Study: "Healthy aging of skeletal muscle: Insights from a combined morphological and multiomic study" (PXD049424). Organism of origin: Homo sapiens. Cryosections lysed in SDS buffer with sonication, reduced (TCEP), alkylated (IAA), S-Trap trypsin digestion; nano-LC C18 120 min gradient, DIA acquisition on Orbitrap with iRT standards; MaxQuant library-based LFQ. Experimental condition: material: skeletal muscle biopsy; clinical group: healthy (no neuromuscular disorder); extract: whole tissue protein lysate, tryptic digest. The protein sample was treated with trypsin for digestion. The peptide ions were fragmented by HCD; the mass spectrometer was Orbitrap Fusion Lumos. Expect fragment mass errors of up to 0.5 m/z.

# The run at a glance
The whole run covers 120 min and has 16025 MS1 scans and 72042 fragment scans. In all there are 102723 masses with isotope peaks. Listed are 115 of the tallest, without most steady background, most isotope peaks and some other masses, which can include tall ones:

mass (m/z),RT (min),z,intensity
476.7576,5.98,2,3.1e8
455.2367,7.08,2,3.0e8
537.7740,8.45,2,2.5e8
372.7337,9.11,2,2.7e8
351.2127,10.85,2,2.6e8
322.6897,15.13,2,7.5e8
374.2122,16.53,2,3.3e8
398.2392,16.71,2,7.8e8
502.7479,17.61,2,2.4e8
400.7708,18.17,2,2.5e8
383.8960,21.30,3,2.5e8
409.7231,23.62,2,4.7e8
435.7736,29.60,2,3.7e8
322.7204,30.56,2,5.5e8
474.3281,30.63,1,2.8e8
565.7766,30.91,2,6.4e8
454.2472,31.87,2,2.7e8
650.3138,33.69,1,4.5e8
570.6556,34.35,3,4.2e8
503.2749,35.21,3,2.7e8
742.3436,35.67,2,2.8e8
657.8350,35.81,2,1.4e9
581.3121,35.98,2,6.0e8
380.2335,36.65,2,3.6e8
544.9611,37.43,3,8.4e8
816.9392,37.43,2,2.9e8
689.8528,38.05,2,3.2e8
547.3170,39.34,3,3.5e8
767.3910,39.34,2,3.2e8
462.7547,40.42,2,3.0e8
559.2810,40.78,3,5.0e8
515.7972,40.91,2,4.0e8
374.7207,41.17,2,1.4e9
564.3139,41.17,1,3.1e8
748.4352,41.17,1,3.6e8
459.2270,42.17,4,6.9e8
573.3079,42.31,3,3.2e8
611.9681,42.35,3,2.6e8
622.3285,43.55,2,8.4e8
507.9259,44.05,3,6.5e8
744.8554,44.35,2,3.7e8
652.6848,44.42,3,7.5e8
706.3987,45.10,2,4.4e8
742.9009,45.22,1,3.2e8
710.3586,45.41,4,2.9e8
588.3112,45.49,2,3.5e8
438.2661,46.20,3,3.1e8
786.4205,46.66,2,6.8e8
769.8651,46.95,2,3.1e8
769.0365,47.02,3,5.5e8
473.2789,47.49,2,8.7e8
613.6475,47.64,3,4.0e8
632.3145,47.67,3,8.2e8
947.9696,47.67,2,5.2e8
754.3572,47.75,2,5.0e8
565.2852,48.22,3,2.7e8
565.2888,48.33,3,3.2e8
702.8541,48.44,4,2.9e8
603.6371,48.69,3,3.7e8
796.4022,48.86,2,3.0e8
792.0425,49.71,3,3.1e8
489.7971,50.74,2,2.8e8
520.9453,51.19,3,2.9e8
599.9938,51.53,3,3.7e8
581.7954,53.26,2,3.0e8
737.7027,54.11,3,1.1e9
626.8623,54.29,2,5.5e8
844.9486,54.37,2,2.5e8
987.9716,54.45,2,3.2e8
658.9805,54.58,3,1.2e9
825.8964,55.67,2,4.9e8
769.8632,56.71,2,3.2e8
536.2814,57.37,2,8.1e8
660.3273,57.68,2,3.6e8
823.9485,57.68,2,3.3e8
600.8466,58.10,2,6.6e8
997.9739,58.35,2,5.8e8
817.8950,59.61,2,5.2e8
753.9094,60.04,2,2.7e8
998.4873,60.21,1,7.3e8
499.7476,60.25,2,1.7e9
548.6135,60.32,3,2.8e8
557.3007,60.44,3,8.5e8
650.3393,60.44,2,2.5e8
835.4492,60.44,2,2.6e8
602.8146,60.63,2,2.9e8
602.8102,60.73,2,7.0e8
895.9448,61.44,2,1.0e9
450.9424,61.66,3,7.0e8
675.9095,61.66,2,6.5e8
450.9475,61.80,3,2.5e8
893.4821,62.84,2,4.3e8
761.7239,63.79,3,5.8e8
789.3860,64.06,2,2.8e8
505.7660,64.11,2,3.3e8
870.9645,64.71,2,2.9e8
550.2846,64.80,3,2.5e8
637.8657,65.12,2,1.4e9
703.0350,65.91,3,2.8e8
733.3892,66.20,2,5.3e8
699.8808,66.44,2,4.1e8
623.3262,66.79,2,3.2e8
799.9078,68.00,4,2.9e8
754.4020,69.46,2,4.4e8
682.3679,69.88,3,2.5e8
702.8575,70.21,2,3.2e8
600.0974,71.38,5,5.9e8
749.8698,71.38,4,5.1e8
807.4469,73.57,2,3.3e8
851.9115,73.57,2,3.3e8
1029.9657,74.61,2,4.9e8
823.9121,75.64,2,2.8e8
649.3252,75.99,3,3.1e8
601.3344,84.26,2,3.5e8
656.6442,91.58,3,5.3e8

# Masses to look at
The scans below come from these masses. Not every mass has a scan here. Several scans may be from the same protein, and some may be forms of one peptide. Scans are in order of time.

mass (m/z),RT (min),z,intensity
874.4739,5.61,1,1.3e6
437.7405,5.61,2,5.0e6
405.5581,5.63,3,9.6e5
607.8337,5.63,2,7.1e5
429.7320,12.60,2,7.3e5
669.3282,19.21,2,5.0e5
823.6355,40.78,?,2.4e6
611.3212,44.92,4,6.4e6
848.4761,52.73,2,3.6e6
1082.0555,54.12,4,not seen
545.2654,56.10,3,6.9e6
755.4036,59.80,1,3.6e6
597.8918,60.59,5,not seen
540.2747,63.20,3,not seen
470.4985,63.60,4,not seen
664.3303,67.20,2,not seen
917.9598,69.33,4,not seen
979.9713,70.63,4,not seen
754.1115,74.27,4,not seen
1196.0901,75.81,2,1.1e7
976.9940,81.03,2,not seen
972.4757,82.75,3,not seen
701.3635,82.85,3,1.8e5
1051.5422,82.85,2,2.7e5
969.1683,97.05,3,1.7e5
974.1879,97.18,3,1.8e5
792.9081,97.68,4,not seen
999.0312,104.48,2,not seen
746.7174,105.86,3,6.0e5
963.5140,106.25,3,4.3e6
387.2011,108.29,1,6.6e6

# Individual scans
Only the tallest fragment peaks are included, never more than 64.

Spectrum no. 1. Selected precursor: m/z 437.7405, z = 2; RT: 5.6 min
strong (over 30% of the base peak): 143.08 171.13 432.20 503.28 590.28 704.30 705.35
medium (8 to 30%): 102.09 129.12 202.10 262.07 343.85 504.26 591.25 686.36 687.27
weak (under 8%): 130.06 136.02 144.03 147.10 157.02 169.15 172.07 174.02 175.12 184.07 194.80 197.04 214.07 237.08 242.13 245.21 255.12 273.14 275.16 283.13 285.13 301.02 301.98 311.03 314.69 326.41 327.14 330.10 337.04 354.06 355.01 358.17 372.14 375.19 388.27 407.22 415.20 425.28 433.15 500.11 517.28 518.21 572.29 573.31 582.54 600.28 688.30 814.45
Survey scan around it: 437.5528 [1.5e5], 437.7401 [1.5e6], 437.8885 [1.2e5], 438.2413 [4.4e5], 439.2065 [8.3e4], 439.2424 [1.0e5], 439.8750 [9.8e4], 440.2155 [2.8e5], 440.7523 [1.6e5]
Assignment: AVNSAGISR
ID confidence: 99%
Alternative assignments: none found
Peaks accounted for:
| m/z | ion |
|---|---|
| 143.08 | a2 |
| 157.02 | y1-H2O |
| 171.13 | b2 |
| 175.12 | y1 |
| 262.07 | y2 |
| 285.13 | b3 |
| 343.85 | y7-H2O++ |
| 354.06 | b4-H2O |
| 358.17 | y3-NH3 |
| 372.14 | b4 |
| 375.19 | y3 |
| 432.20 | y4 |
| 433.15 | y4 isotope |
| 500.11 | b6 |
| 503.28 | y5 |
| 504.26 | y5 isotope |
| 572.29 | y6-H2O |
| 590.28 | y6 |
| 591.25 | y6 isotope |
| 686.36 | y7-H2O |
| 687.27 | y7-NH3 |
| 688.30 | y7-NH3 isotope |
| 704.30 | y7 |
| 705.35 | y7 isotope |

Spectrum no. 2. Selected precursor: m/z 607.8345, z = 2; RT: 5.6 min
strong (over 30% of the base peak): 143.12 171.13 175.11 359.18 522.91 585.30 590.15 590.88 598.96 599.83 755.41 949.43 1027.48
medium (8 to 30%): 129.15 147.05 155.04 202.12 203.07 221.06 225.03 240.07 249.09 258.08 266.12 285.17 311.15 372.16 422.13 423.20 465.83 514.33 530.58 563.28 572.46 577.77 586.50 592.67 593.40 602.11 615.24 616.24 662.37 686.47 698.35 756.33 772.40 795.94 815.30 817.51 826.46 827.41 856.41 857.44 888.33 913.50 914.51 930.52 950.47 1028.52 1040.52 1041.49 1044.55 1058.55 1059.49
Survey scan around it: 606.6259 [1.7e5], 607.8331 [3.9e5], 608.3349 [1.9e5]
Against scan 1, this peptide measures about 340.19 Da heavier. Shared peaks include scan 1's b2, b3, b4 and y1. Shifted by that mass: scan 1's y4 to 772.40 (y7 here), y6 to 930.52 (y9 here), y7 to 1044.55 (y10 here).
Assignment: AVNSAGISRPSR
ID confidence: 99%
Alternative assignments: none found
Peaks accounted for:
| m/z | ion |
|---|---|
| 143.12 | a2 |
| 171.13 | b2 |
| 175.11 | y1 |
| 285.17 | b3 |
| 359.18 | y3 |
| 372.16 | b4 |
| 465.83 | y9++ |
| 522.91 | y10++ |
| 572.46 | y11++ |
| 585.30 | y5-NH3 or a7 |
| 598.96 | precursor-H2O++ |
| 698.35 | y6-NH3 |
| 755.41 | y7-NH3 |
| 756.33 | y7-NH3 isotope |
| 772.40 | y7 |
| 826.46 | y8-NH3 |
| 827.41 | y8-NH3 isotope |
| 856.41 | b9 |
| 857.44 | b9 isotope |
| 913.50 | y9-NH3 |
| 914.51 | y9-NH3 isotope |
| 930.52 | y9 |
| 1027.48 | y10-NH3 |
| 1028.52 | y10-NH3 isotope |
| 1040.52 | b11 |
| 1041.49 | b11 isotope |
| 1044.55 | y10 |

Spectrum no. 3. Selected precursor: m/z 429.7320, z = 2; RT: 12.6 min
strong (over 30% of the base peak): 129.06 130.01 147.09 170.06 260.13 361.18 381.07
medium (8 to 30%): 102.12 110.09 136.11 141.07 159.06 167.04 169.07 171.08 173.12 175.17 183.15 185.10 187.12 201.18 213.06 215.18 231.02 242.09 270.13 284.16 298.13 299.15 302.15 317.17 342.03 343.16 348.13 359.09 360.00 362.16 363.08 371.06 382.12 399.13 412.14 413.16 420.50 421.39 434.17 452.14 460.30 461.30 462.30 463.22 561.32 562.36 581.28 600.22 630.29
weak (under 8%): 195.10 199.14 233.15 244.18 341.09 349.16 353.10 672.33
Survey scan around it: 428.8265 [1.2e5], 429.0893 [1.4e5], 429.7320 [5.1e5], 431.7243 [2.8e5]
Assignment: EGE[Dehydrated]TVTLK
ID confidence: 55%
Alternative assignments: E[Dehydrated]GETVTLK (confidence 25%); EGET[Dehydrated]VTLK (confidence 10%)
The site of the modification is ambiguous.
Fragments explained for the first candidate:
| m/z | ion |
|---|---|
| 102.12 | a1 |
| 129.06 | y1-H2O |
| 147.09 | y1 |
| 159.06 | a2 |
| 169.07 | b2-H2O |
| 187.12 | b2 |
| 260.13 | y2 |
| 270.13 | a3 |
| 298.13 | b3 |
| 361.18 | y3 |
| 362.16 | y3 isotope |
| 381.07 | b4-H2O |
| 382.12 | b4-H2O isotope |
| 399.13 | b4 |
| 460.30 | y4 |
| 461.30 | y4 isotope |
| 561.32 | y5 |
| 562.36 | y5 isotope |
| 581.28 | b6-H2O |
| 672.33 | y6 |

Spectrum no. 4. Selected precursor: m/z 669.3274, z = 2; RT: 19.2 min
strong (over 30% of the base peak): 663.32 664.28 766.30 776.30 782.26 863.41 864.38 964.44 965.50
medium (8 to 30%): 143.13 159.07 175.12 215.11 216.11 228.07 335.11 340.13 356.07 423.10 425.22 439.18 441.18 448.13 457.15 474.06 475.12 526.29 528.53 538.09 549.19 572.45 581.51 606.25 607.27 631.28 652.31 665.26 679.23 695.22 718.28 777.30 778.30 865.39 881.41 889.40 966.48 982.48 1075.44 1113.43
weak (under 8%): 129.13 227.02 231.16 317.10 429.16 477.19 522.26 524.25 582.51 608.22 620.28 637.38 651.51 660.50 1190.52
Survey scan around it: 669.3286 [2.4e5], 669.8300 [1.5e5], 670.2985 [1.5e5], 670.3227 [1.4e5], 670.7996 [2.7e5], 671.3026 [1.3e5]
Assignment: ASSQTSLGGTIC[Carbamidomethyl]R
ID confidence: 99%
Alternative assignments: none found
Peaks accounted for:
| m/z | ion |
|---|---|
| 159.07 | b2 |
| 175.12 | y1 |
| 228.07 | b3-H2O |
| 317.10 | y2-H2O |
| 335.11 | y2 |
| 356.07 | b4-H2O |
| 448.13 | y3 |
| 457.15 | b5-H2O |
| 475.12 | b5 |
| 549.19 | y4 |
| 606.25 | y5 |
| 607.27 | y5 isotope |
| 660.50 | precursor-H2O++ |
| 663.32 | y6 |
| 664.28 | y6 isotope |
| 776.30 | y7 |
| 863.41 | y8 |
| 964.44 | y9 |
| 1075.44 | y10-NH3 |

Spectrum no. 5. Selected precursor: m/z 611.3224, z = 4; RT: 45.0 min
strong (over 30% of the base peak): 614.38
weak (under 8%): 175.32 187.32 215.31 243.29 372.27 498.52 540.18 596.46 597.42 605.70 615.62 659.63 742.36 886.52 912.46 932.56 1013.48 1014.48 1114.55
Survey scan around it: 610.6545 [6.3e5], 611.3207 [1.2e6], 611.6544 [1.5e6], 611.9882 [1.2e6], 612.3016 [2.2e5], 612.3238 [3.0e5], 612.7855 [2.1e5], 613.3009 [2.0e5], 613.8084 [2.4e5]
Assignment: GEMM[Oxidation]DLQHGSLFLRTPKIVS[Dehydrated]GK
ID confidence: 15%
Alternative assignments: GEM[Oxidation]MDLQHGSLFLRTPKIVS[Dehydrated]GK (confidence 15%)
The site of the modification is ambiguous.
Fragments explained for the first candidate:
| m/z | ion |
|---|---|
| 596.46 | y6-NH3 |
| 614.38 | y11++ |

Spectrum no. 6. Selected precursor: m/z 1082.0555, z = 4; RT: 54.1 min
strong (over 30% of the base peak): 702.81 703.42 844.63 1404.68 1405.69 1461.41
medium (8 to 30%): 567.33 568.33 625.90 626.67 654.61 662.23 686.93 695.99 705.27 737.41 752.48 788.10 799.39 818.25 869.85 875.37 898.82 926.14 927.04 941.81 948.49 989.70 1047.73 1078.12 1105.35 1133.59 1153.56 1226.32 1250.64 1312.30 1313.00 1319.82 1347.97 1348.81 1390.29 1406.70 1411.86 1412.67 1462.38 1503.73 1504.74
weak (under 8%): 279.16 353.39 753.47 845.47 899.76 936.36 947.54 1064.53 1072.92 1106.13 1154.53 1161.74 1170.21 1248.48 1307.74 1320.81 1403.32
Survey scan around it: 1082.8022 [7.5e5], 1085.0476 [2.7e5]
Assignment: RLQAVHLEGEKEIAIYQDDLEGDAQVPGPPTGVHASEISR
ID confidence: 99%
Alternative assignments: none found
Peaks accounted for:
| m/z | ion |
|---|---|
| 353.39 | b6++ |
| 567.33 | b10++ |
| 568.33 | b5 |
| 625.90 | y12++ |
| 654.61 | y13++ |
| 662.23 | y6 |
| 695.99 | b12++ |
| 702.81 | y14++ |
| 705.27 | b6 |
| 752.48 | b13++ or y15++ |
| 788.10 | b14++ |
| 799.39 | y7 |
| 844.63 | b15++ |
| 875.37 | b23+++ |
| 926.14 | b16++ |
| 941.81 | y27+++ or b25+++ |
| 947.54 | b8 |
| 1047.73 | b18++ |
| 1105.35 | b19++ |
| 1133.59 | b10 |
| 1153.56 | y11 |
| 1154.53 | y11 isotope |
| 1161.74 | b20++ |
| 1226.32 | b21++ |
| 1250.64 | y12 |
| 1307.74 | y13 |
| 1312.30 | b23++ |
| 1319.82 | y25++ |
| 1347.97 | b24++ |
| 1404.68 | y14 |
| 1405.69 | y14 isotope |
| 1411.86 | y27++ or b25++ |
| 1461.41 | b26++ |
| 1503.73 | y15 or b13 |

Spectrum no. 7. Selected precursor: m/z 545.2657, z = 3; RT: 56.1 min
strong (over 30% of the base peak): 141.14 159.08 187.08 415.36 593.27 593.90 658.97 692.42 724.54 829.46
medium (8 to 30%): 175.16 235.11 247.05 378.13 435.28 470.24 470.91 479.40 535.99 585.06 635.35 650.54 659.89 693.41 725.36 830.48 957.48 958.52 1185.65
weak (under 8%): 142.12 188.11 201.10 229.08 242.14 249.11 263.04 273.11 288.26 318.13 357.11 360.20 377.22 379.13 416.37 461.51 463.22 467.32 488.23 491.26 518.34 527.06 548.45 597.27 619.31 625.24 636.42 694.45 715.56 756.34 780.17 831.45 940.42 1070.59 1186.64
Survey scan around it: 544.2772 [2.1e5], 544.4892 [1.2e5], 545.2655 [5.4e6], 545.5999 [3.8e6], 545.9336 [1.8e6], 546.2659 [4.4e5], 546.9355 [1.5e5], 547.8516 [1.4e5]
Assignment: GEMMDLQHGSLFLR
ID confidence: 99%
Alternative assignments: none found
Peaks accounted for:
| m/z | ion |
|---|---|
| 159.08 | a2 |
| 175.16 | y1 |
| 187.08 | b2 |
| 288.26 | y2 |
| 318.13 | b3 |
| 415.36 | y7++ |
| 435.28 | y3 |
| 470.24 | y8-H2O++ |
| 479.40 | y8++ |
| 491.26 | b9-H2O++ |
| 535.99 | y9++ |
| 548.45 | y4 |
| 593.27 | y10++ |
| 635.35 | y5 |
| 636.42 | y5 isotope |
| 658.97 | y11++ |
| 692.42 | y6 |
| 693.41 | y6 isotope |
| 724.54 | y12++ |
| 829.46 | y7 |
| 830.48 | y7 isotope |
| 957.48 | y8 |
| 958.52 | y8 isotope |
| 1070.59 | y9 |
| 1185.65 | y10 |
| 1186.64 | y10 isotope |

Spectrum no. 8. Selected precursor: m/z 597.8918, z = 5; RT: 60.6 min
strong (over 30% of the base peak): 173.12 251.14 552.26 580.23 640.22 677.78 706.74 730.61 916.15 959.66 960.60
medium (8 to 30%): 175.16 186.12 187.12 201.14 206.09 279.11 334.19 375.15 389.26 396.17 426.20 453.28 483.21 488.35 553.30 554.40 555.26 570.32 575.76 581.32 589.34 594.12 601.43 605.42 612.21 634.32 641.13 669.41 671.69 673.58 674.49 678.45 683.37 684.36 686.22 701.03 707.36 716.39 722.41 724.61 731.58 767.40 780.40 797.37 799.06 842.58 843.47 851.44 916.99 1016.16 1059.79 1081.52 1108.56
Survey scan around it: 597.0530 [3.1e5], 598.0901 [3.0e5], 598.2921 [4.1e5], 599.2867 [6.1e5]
Assignment: MFFGEGQASLSFSHLHKDDEGLYTLR
ID confidence: 99%
Alternative assignments: none found
Peaks accounted for:
| m/z | ion |
|---|---|
| 175.16 | y1 |
| 251.14 | a2 |
| 279.11 | b2 |
| 389.26 | y3 |
| 426.20 | b3 |
| 483.21 | b4 |
| 552.26 | y4 |
| 553.30 | y4 isotope |
| 612.21 | b5 |
| 640.22 | y16+++ |
| 669.41 | b6 |
| 677.78 | y17+++ |
| 706.74 | y18+++ |
| 722.41 | y6 |
| 730.61 | y19+++ or y12++ |
| 797.37 | b7 |
| 799.06 | y13++ |
| 842.58 | y14++ |
| 851.44 | y7 |
| 916.15 | y15++ |
| 959.66 | y16++ |
| 1016.16 | y17++ |
| 1059.79 | y18++ |
| 1081.52 | y9 |

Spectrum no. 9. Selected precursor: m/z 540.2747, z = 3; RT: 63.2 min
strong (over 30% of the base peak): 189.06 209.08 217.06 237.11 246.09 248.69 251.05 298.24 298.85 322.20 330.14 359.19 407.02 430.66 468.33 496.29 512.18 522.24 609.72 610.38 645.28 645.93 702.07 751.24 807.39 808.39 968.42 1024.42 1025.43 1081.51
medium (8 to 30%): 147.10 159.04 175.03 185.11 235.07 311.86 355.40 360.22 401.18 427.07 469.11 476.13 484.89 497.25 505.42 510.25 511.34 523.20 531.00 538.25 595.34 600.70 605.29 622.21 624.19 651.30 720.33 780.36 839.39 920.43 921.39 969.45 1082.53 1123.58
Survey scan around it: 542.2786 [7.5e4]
Assignment: SELAHLEEDVHLAR
ID confidence: 90%
Alternative assignments: none found
Peaks accounted for:
| m/z | ion |
|---|---|
| 175.03 | y1 |
| 189.06 | a2 |
| 217.06 | b2 |
| 246.09 | y2 |
| 248.69 | y4++ |
| 298.24 | y5++ |
| 330.14 | b3 |
| 359.19 | y3 |
| 360.22 | y3 isotope |
| 401.18 | b4 |
| 407.02 | y10+++ |
| 430.66 | y11+++ |
| 468.33 | y12+++ |
| 484.89 | y8++ |
| 496.29 | y4 |
| 497.25 | y4 isotope |
| 510.25 | a5 |
| 511.34 | y13+++ |
| 538.25 | b5 |
| 595.34 | y5 |
| 609.72 | y10++ |
| 645.28 | y11++ |
| 651.30 | b6 |
| 702.07 | y12++ |
| 780.36 | b7 |
| 839.39 | y7 |
| 968.42 | y8 |
| 969.45 | y8 isotope |
| 1024.42 | b9 |
| 1025.43 | b9 isotope |
| 1081.51 | y9 |
| 1082.53 | y9 isotope |
| 1123.58 | b10 |

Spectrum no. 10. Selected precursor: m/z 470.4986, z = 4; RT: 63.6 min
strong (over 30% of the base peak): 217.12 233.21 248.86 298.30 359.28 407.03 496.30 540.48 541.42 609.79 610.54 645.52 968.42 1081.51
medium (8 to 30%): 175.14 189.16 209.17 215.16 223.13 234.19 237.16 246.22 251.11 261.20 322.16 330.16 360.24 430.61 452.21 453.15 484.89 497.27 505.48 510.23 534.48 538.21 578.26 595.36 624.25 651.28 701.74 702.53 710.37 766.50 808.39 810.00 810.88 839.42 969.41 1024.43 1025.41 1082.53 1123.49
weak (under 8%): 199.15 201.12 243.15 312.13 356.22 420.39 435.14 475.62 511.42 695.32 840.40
Relative to scan 9, this peptide measures about 260.16 Da heavier. The peaks in common include scan 9's y8, y8++, y9, y10++, y10+++, y11++, y11+++ and y12++.
Assignment: FLSELAHLEEDVHLAR
ID confidence: 99%
Alternative assignments: none found
Peaks accounted for:
| m/z | ion |
|---|---|
| 175.14 | y1 |
| 233.21 | a2 |
| 243.15 | b2-H2O |
| 246.22 | y2 |
| 248.86 | y4++ |
| 261.20 | b2 |
| 298.30 | y5++ |
| 330.16 | b3-H2O |
| 359.28 | y3 |
| 360.24 | y3 isotope |
| 407.03 | y10+++ |
| 420.39 | y7++ |
| 430.61 | y11+++ |
| 484.89 | y8++ |
| 496.30 | y4 |
| 497.27 | y4 isotope |
| 540.48 | y14+++ |
| 578.26 | y15+++ or y5-NH3 |
| 595.36 | y5 |
| 609.79 | y10++ |
| 645.52 | y11++ |
| 701.74 | y12++ |
| 710.37 | y6 |
| 766.50 | y13++ |
| 808.39 | b14-H2O++ |
| 810.00 | y14++ |
| 839.42 | y7 |
| 840.40 | y7 isotope |
| 968.42 | y8 |
| 969.41 | y8 isotope |
| 1081.51 | y9 |
| 1082.53 | y9 isotope |

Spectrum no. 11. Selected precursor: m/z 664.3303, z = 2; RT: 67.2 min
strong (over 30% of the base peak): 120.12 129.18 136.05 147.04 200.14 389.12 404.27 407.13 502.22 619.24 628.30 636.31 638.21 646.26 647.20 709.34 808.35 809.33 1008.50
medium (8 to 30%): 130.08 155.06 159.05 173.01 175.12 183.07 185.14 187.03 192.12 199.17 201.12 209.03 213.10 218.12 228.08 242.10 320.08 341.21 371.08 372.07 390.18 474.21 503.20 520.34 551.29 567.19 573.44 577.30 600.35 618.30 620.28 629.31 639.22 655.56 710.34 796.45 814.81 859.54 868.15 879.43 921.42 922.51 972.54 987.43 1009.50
Assignment: [Formyl]-YQSLVAAYGEAK
ID confidence: 90%
Alternative assignments: none found
Peaks accounted for:
| m/z | ion |
|---|---|
| 136.05 | imm. Y |
| 147.04 | y1 |
| 192.12 | b1 |
| 200.14 | y2-H2O |
| 218.12 | y2 |
| 320.08 | b2 |
| 389.12 | b3-H2O |
| 404.27 | y4 |
| 407.13 | b3 |
| 502.22 | b4-H2O |
| 520.34 | b4 |
| 567.19 | y5 |
| 619.24 | b5 |
| 638.21 | y6 |
| 639.22 | y6 isotope |
| 655.56 | precursor-H2O++ |
| 709.34 | y7 |
| 710.34 | y7 isotope |
| 808.35 | y8 |
| 809.33 | y8 isotope |
| 921.42 | y9 |
| 922.51 | y9 isotope |
| 1008.50 | y10 |
| 1009.50 | y10 isotope |

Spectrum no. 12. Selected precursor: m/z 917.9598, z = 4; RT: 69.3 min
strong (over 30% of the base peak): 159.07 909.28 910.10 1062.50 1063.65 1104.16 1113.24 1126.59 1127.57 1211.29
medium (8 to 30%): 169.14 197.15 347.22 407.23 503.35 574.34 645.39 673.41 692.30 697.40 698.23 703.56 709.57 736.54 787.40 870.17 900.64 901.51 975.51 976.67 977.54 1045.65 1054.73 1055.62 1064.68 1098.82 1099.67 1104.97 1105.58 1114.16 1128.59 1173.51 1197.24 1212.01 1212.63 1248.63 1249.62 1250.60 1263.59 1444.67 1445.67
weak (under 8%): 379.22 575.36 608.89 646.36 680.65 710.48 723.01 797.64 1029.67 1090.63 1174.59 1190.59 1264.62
Assignment: LGVHPLSC[Carbamidomethyl]HGWVLGEHGDSSVPVWSGMNVAGVSLK
ID confidence: 90%
Alternative assignments: none found
Peaks accounted for:
| m/z | ion |
|---|---|
| 159.07 | imm. W |
| 347.22 | y3 |
| 379.22 | a4 |
| 407.23 | b4 |
| 503.35 | y5 |
| 574.34 | y6 |
| 575.36 | y6 isotope |
| 673.41 | y7 |
| 680.65 | b19+++ |
| 709.57 | b20+++ |
| 723.01 | y14++ |
| 787.40 | y8 |
| 910.10 | b17-H2O++ |
| 975.51 | y10 |
| 1054.73 | b20-H2O++ |
| 1062.50 | y11 |
| 1104.16 | b21-H2O++ |
| 1113.24 | b21++ |
| 1211.29 | b23++ |
| 1248.63 | y12 |
| 1249.62 | y12 isotope |
| 1444.67 | y14 |
| 1445.67 | y14 isotope |

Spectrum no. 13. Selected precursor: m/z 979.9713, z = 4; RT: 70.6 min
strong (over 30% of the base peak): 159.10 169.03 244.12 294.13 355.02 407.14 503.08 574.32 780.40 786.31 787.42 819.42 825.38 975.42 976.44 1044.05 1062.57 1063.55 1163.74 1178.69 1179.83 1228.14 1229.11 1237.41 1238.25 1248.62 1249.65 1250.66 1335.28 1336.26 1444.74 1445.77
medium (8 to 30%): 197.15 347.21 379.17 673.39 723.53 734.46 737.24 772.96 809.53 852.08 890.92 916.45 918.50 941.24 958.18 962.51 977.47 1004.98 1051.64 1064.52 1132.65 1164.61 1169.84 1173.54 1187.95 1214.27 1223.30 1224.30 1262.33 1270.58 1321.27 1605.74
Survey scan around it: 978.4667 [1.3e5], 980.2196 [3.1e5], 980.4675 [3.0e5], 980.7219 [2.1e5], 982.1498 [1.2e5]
Assignment: LGVHPLSC[Glutathione]HGWVLGEHGDSSVPVWSGMNVAGVSLK
ID confidence: 35%
Alternative assignments: none found
Peaks accounted for:
| m/z | ion |
|---|---|
| 159.10 | imm. W |
| 347.21 | y3 |
| 379.17 | a4 |
| 407.14 | b4 |
| 574.32 | y6 |
| 673.39 | y7 |
| 787.42 | y8 |
| 825.38 | b21+++ |
| 918.50 | y9 |
| 975.42 | y10 |
| 976.44 | y10 isotope |
| 1004.98 | y20-H2O++ |
| 1044.05 | b27+++ |
| 1062.57 | y11 |
| 1063.55 | y11 isotope |
| 1163.74 | y23++ |
| 1178.69 | b20-H2O++ |
| 1187.95 | b20++ |
| 1228.14 | b21-H2O++ |
| 1237.41 | b21++ |
| 1248.62 | y12 |
| 1249.65 | y12 isotope |
| 1335.28 | b23++ |
| 1444.74 | y14 |
| 1445.77 | y14 isotope |

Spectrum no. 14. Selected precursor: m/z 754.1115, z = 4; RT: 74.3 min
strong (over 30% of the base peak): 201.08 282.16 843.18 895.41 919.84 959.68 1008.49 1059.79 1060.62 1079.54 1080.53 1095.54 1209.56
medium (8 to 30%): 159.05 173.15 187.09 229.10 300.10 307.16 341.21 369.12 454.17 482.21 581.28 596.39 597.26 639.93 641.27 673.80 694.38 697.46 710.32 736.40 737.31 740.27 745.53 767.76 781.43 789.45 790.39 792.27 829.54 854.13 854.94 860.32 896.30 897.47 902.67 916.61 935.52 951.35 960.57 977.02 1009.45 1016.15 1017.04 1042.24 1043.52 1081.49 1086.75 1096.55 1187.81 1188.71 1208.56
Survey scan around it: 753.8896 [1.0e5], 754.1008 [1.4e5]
Assignment: [Formyl]-MFFGEGQASLSFSHLHKDDEGLYTLR
ID confidence: 35%
Alternative assignments: none found
Peaks accounted for:
| m/z | ion |
|---|---|
| 307.16 | b2 |
| 454.17 | b3 |
| 673.80 | y11++ |
| 792.27 | y21+++ |
| 959.68 | y16++ |
| 1016.15 | y17++ |
| 1059.79 | y18++ |
| 1095.54 | y19++ |
| 1187.81 | y21++ |
| 1209.56 | y10 |

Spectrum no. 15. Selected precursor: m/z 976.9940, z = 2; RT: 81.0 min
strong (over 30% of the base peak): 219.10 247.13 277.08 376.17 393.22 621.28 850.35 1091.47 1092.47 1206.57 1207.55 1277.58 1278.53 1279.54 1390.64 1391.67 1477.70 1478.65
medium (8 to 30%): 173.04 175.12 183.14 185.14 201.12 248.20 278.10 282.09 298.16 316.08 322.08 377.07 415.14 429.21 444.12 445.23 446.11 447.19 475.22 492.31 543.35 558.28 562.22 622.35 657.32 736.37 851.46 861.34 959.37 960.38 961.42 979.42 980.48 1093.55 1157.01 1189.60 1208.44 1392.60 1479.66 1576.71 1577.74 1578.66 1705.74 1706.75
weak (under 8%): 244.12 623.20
Assignment: VFEVSLADLQNDEVAFR selected as M+1
ID confidence: 90%
Alternative assignments: none found
Peaks accounted for:
| m/z | ion |
|---|---|
| 175.12 | y1 |
| 219.10 | a2 |
| 247.13 | b2 |
| 322.08 | y2 |
| 376.17 | b3 |
| 377.07 | b3 isotope |
| 393.22 | y3 |
| 447.19 | a4 |
| 475.22 | b4 |
| 492.31 | y4 |
| 562.22 | b5 |
| 621.28 | y5 |
| 622.35 | y5 isotope |
| 657.32 | b6-H2O |
| 736.37 | y6 |
| 850.35 | y7 |
| 851.46 | y7 isotope |
| 861.34 | b8 |
| 961.42 | y8-NH3 |
| 1091.47 | y9 |
| 1092.47 | y9 isotope |
| 1189.60 | y10-NH3 |
| 1206.57 | y10 |
| 1207.55 | y10 isotope |
| 1277.58 | y11 |
| 1278.53 | y11 isotope |
| 1390.64 | y12 |
| 1477.70 | y13 |
| 1478.65 | y13 isotope |
| 1576.71 | y14 |
| 1705.74 | y15 |
| 1706.75 | y15 isotope |

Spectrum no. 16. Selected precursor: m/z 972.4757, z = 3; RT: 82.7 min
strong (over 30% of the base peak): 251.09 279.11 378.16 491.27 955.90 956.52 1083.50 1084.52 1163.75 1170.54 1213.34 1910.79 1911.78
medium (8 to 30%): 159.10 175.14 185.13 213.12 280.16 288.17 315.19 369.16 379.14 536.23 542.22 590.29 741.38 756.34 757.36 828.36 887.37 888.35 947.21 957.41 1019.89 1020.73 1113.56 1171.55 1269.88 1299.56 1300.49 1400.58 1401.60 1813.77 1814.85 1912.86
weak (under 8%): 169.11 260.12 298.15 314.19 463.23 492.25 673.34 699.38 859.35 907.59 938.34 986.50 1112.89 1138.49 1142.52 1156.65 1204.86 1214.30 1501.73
Assignment: DYVIVTWKPPNTTTESPVMGYFVDR
ID confidence: 90%
Alternative assignments: none found
Peaks accounted for:
| m/z | ion |
|---|---|
| 159.10 | imm. W |
| 175.14 | y1 |
| 251.09 | a2 |
| 279.11 | b2 |
| 378.16 | b3 |
| 379.14 | b3 isotope |
| 463.23 | a4 |
| 491.27 | b4 |
| 492.25 | b4 isotope |
| 536.23 | y4 |
| 542.22 | y9++ |
| 590.29 | b5 |
| 673.34 | b6-H2O |
| 756.34 | y6 |
| 757.36 | y6 isotope |
| 887.37 | y7 |
| 888.35 | y7 isotope |
| 907.59 | y16++ |
| 955.90 | y17++ |
| 986.50 | y8 |
| 1019.89 | y18++ |
| 1083.50 | y9 |
| 1084.52 | y9 isotope |
| 1112.89 | y19++ |
| 1163.75 | y20++ |
| 1170.54 | y10 |
| 1171.55 | y10 isotope |
| 1213.34 | y21++ |
| 1269.88 | y22++ |
| 1299.56 | y11 |
| 1300.49 | y11 isotope |
| 1400.58 | y12 or y24++ |
| 1501.73 | y13 |
| 1813.77 | y16 |
| 1814.85 | y16 isotope |
| 1910.79 | y17 |
| 1911.78 | y17 isotope |

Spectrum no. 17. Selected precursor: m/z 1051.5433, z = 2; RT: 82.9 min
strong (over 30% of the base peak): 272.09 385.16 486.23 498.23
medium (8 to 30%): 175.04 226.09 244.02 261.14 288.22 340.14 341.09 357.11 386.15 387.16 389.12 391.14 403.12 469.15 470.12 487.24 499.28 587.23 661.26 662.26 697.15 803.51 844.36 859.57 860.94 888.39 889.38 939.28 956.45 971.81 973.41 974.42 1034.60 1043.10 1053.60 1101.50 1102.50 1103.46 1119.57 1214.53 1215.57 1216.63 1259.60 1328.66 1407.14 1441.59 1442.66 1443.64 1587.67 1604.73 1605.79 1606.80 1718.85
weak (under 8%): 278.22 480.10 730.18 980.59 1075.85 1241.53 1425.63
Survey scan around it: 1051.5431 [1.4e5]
Assignment: [Formyl]-DQLIYNLLKEEQTPQNK
ID confidence: 90%
Alternative assignments: none found
Peaks accounted for:
| m/z | ion |
|---|---|
| 244.02 | a2 |
| 261.14 | y2 |
| 272.09 | b2 |
| 357.11 | a3 |
| 385.16 | b3 |
| 386.15 | b3 isotope |
| 389.12 | y3 |
| 469.15 | y4-NH3 |
| 470.12 | a4 |
| 480.10 | b4-H2O |
| 486.23 | y4 |
| 487.24 | y4 isotope |
| 498.23 | b4 |
| 499.28 | b4 isotope |
| 587.23 | y5 |
| 661.26 | b5 |
| 844.36 | y7 |
| 859.57 | y14++ |
| 888.39 | b7 |
| 889.38 | b7 isotope |
| 956.45 | y8-NH3 |
| 973.41 | y8 |
| 974.42 | y8 isotope |
| 1101.50 | y9 |
| 1102.50 | y9 isotope |
| 1214.53 | y10 |
| 1215.57 | y10 isotope |
| 1241.53 | b10-NH3 |
| 1441.59 | y12 |
| 1604.73 | y13 |

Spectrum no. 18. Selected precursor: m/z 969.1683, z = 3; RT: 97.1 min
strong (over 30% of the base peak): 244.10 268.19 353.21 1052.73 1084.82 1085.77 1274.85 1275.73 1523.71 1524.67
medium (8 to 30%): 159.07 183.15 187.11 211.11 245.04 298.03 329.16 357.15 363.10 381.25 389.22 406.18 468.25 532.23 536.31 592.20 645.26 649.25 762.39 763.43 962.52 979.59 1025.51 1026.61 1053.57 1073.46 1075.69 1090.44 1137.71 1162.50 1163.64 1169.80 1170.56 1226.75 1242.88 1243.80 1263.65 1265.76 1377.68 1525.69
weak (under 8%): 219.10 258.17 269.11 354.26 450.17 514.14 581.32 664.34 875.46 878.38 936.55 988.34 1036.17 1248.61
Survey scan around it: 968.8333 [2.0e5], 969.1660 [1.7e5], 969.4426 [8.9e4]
Assignment: SVGLPIGLPLSSM[Oxidation]IPYTHFDVQFLEK selected as M+1
ID confidence: 65%
Alternative assignments: none found
Peaks accounted for:
| m/z | ion |
|---|---|
| 159.07 | a2 |
| 187.11 | b2 |
| 244.10 | b3 |
| 258.17 | y2-H2O |
| 329.16 | a4 |
| 357.15 | b4 |
| 389.22 | y3 |
| 536.31 | y4 |
| 664.34 | y5 |
| 762.39 | y12++ |
| 763.43 | y6 |
| 878.38 | y7 |
| 979.59 | y16++ |
| 1025.51 | y8 |
| 1026.61 | y8 isotope |
| 1036.17 | y17++ |
| 1075.69 | y18-H2O++ |
| 1084.82 | y18++ |
| 1162.50 | y9 |
| 1163.64 | y9 isotope |
| 1169.80 | y20++ |
| 1263.65 | y10 |
| 1265.76 | y22-H2O++ |
| 1274.85 | y22++ |
| 1523.71 | y12 |
| 1524.67 | y12 isotope |

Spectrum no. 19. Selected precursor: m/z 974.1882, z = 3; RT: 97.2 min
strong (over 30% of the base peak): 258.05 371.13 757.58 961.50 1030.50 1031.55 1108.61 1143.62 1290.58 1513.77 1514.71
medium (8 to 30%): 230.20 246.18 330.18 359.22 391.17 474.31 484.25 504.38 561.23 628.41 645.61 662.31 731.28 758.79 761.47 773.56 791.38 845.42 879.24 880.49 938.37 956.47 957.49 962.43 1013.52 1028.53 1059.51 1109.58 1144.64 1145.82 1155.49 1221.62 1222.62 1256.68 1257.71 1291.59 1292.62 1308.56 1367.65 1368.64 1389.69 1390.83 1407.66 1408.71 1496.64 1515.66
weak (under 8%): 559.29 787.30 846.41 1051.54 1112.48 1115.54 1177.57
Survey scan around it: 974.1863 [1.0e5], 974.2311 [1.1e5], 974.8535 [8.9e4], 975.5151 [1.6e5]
Assignment: GLYGIKDDVFLSVPC[Carbamidomethyl]ILGQNGISDLVK
ID confidence: 99%
Alternative assignments: none found
Peaks accounted for:
| m/z | ion |
|---|---|
| 246.18 | y2 |
| 359.22 | y3 |
| 391.17 | b4 |
| 474.31 | y4 |
| 504.38 | b5 |
| 561.23 | y5 |
| 731.28 | y7 |
| 757.58 | y14++ |
| 845.42 | y8 |
| 846.41 | y8 isotope |
| 880.49 | b16-H2O++ |
| 956.47 | y9-NH3 |
| 961.50 | b9 |
| 962.43 | b9 isotope |
| 1013.52 | y10-NH3 |
| 1030.50 | y10 |
| 1031.55 | y10 isotope |
| 1108.61 | b10 |
| 1109.58 | b10 isotope |
| 1143.62 | y11 |
| 1144.64 | y11 isotope |
| 1221.62 | b11 |
| 1222.62 | b11 isotope |
| 1256.68 | y12 |
| 1257.71 | y12 isotope |
| 1290.58 | b12-H2O |
| 1308.56 | b12 |
| 1389.69 | b13-H2O |
| 1407.66 | b13 |
| 1408.71 | b13 isotope |
| 1513.77 | y14 |
| 1514.71 | y14 isotope |

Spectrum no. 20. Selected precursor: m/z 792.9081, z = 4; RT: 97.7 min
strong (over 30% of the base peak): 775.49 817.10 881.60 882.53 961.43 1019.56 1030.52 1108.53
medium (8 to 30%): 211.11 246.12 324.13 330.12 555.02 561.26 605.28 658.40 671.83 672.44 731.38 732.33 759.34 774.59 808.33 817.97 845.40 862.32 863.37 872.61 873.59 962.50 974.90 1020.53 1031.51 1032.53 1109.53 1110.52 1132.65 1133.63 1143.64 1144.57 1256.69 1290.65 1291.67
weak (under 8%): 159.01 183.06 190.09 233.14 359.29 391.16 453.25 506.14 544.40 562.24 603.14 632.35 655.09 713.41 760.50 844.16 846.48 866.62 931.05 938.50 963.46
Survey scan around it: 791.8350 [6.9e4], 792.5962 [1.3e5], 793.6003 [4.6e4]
Against scan 19, the neutral mass is about 248.06 Da heavier. Recurring here: that scan's y2, y3, y5, y7, y8, y10, y11 and y12. Moved by the same mass, divided by the ion's charge: scan 19's y14++ to 881.60.
Assignment: GLYGIKDDVFLSVPC[Glutathione]ILGQNGISDLVK
ID confidence: 85%
Alternative assignments: none found
Peaks accounted for:
| m/z | ion |
|---|---|
| 246.12 | y2 |
| 359.29 | y3 |
| 391.16 | b4 |
| 555.02 | b10++ |
| 561.26 | y5 |
| 562.24 | y5 isotope |
| 632.35 | b6 |
| 655.09 | b12++ |
| 713.41 | y7-H2O |
| 731.38 | y7 |
| 845.40 | y8 |
| 846.48 | y8 isotope |
| 862.32 | b8 |
| 872.61 | y14-H2O++ |
| 881.60 | y14++ |
| 931.05 | y15++ |
| 961.43 | b9 |
| 962.50 | b9 isotope |
| 974.90 | y16++ |
| 1030.52 | y10 |
| 1108.53 | b10 |
| 1109.53 | b10 isotope |
| 1143.64 | y11 |
| 1144.57 | y11 isotope |
| 1256.69 | y12 |
| 1290.65 | b12-H2O |
| 1291.67 | b12-H2O isotope |

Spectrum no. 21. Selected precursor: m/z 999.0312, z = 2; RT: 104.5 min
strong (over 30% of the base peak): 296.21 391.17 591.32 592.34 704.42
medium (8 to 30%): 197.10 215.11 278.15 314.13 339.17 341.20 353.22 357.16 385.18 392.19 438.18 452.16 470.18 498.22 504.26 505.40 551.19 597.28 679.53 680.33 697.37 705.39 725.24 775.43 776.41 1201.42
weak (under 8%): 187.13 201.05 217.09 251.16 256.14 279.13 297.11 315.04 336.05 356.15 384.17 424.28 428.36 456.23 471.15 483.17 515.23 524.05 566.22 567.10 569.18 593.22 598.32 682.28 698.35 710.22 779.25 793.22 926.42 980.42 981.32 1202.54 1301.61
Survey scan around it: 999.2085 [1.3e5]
Assignment: ITVVGVGAVGM[Oxidation]AC[Trioxidation]AISILMK
ID confidence: 90%
Alternative assignments: none found
Peaks accounted for:
| m/z | ion |
|---|---|
| 187.13 | a2 |
| 197.10 | b2-H2O |
| 215.11 | b2 |
| 278.15 | y2 |
| 296.21 | b3-H2O |
| 314.13 | b3 |
| 385.18 | a4 |
| 391.17 | y3 |
| 392.19 | y3 isotope |
| 452.16 | b5-H2O |
| 470.18 | b5 |
| 504.26 | y4 |
| 505.40 | y4 isotope |
| 551.19 | b6-H2O |
| 569.18 | b6 |
| 591.32 | y5 |
| 592.34 | y5 isotope |
| 697.37 | b8 |
| 704.42 | y6 |
| 705.39 | y6 isotope |
| 775.43 | y7 |
| 776.41 | y7 isotope |
| 926.42 | y8 |
| 980.42 | y9-NH3 |
| 1201.42 | y11 |
| 1202.54 | y11 isotope |

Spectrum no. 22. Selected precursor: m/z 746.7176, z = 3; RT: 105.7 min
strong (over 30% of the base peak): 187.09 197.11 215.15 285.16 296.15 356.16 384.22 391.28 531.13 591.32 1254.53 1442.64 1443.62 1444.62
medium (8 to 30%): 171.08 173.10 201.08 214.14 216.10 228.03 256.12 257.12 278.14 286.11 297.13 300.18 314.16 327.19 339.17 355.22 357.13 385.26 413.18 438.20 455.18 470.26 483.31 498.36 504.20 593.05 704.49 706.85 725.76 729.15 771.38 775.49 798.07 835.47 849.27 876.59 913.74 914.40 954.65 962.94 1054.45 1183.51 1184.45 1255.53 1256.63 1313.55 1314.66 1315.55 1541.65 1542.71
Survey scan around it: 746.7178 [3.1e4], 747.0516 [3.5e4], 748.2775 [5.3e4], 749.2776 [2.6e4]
Compared with scan 21, this peptide measures about 241.08 Da heavier. The peaks in common include that scan's b3, b5, y2, y3, y4, y5, y6 and y7. Moved by the same mass: scan 21's y11 to 1442.64.
Assignment: ITVVGVGAVGMAC[Glutathione]AISILMK
ID confidence: 90%
Alternative assignments: none found
Peaks accounted for:
| m/z | ion |
|---|---|
| 187.09 | a2 |
| 197.11 | b2-H2O |
| 215.15 | b2 |
| 278.14 | y2 |
| 285.16 | b6++ |
| 296.15 | b3-H2O or y5++ |
| 314.16 | b3 |
| 391.28 | y3 |
| 413.18 | b4 |
| 470.26 | b5 |
| 504.20 | y4 |
| 591.32 | y5 |
| 704.49 | y6 |
| 771.38 | y12++ |
| 775.49 | y7 |
| 798.07 | y13-H2O++ |
| 835.47 | y14++ or b10-H2O |
| 913.74 | y16++ |
| 962.94 | y17++ |
| 1183.51 | y8 |
| 1184.45 | y8 isotope |
| 1254.53 | y9 |
| 1255.53 | y9 isotope |
| 1442.64 | y11 |
| 1443.62 | y11 isotope |
| 1541.65 | y12 |
| 1542.71 | y12 isotope |

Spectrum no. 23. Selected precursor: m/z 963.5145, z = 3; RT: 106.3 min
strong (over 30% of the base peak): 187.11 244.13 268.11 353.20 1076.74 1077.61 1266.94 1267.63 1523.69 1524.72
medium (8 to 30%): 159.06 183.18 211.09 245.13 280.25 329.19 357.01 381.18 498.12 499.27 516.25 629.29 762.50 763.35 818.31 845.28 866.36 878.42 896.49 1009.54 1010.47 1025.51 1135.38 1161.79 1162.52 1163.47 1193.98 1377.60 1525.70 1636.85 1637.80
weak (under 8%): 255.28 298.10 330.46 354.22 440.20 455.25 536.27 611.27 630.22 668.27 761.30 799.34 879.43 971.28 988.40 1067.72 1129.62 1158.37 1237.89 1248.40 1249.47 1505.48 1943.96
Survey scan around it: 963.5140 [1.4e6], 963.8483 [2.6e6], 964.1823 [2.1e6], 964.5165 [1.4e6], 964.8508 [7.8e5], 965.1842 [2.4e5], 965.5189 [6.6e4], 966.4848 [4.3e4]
Assignment: SVGLPIGLPLSSMIPYTHFDVQFLEK
ID confidence: 99%
Alternative assignments: none found
Peaks accounted for:
| m/z | ion |
|---|---|
| 159.06 | a2 |
| 187.11 | b2 |
| 244.13 | b3 |
| 329.19 | a4 |
| 357.01 | b4 |
| 440.20 | y7++ |
| 536.27 | y4 |
| 762.50 | y12++ |
| 763.35 | y6 |
| 878.42 | y7 |
| 971.28 | y16++ |
| 1025.51 | y8 |
| 1067.72 | y18-H2O++ |
| 1076.74 | y18++ |
| 1161.79 | y20++ |
| 1162.52 | y9 |
| 1266.94 | y22++ |
| 1523.69 | y12 |
| 1524.72 | y12 isotope |
| 1636.85 | y13 |
| 1637.80 | y13 isotope |

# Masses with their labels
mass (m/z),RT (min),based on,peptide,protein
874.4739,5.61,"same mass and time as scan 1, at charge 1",AVNSAGISR,MYOM2
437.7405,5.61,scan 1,AVNSAGISR,MYOM2
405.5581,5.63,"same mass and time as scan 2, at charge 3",AVNSAGISRPSR,MYOM2
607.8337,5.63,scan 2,AVNSAGISRPSR,MYOM2
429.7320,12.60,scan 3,EGE[Dehydrated]TVTLK (site uncertain),MYOM2
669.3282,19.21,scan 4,ASSQTSLGGTIC[Carbamidomethyl]R,MYOM2
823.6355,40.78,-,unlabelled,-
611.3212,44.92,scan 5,GEMM[Oxidation]DLQHGSLFLRTPKIVS[Dehydrated]GK (only a guess),"LDHA, if the peptide is right"
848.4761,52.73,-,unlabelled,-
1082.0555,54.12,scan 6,RLQAVHLEGEKEIAIYQDDLEGDAQVPGPPTGVHASEISR,MYOM2
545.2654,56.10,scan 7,GEMMDLQHGSLFLR,LDHA
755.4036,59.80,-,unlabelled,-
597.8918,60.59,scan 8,MFFGEGQASLSFSHLHKDDEGLYTLR,MYOM2
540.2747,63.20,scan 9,SELAHLEEDVHLAR,MYOM2
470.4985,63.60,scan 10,FLSELAHLEEDVHLAR,MYOM2
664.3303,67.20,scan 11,[Formyl]-YQSLVAAYGEAK,MYOM2
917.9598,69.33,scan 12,LGVHPLSC[Carbamidomethyl]HGWVLGEHGDSSVPVWSGMNVAGVSLK,LDHA
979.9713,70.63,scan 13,LGVHPLSC[Glutathione]HGWVLGEHGDSSVPVWSGMNVAGVSLK (only a guess),"LDHA, if the peptide is right"
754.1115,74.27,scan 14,[Formyl]-MFFGEGQASLSFSHLHKDDEGLYTLR (only a guess),"MYOM2, if the peptide is right"
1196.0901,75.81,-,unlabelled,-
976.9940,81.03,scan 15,VFEVSLADLQNDEVAFR selected as M+1,-
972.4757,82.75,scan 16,DYVIVTWKPPNTTTESPVMGYFVDR,MYOM2
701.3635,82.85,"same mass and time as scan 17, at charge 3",[Formyl]-DQLIYNLLKEEQTPQNK,LDHA
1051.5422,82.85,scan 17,[Formyl]-DQLIYNLLKEEQTPQNK,LDHA
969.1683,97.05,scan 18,SVGLPIGLPLSSM[Oxidation]IPYTHFDVQFLEK selected as M+1 (uncertain),"MYOM2, if the peptide is right"
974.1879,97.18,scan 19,GLYGIKDDVFLSVPC[Carbamidomethyl]ILGQNGISDLVK,LDHA
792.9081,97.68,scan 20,GLYGIKDDVFLSVPC[Glutathione]ILGQNGISDLVK,LDHA
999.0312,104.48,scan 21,ITVVGVGAVGM[Oxidation]AC[Trioxidation]AISILMK,LDHA
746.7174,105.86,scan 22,ITVVGVGAVGMAC[Glutathione]AISILMK,LDHA
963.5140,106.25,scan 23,SVGLPIGLPLSSMIPYTHFDVQFLEK,MYOM2
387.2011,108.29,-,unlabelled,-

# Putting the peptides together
- Scans 1, 2, 3, 4, 6, 8, 9, 10, 11, 16 and 23: 11 peptides of Myomesin-2 (MYOM2, P54296). These scans cover residues 57-69, 89-100, 104-119, 258-283, 291-298, 331-356, 397-421, 459-470 and 485-524 of its 1465 residues. Scans 14 and 18 may belong here too.
- Scans 7, 12, 17, 19, 20, 21 and 22: 5 peptides of L-lactate dehydrogenase A chain (LDHA, P00338). These scans cover residues 6-42, 60-73, 178-212 and 279-305 of its 332 residues. Scans 5 and 13 may belong here too.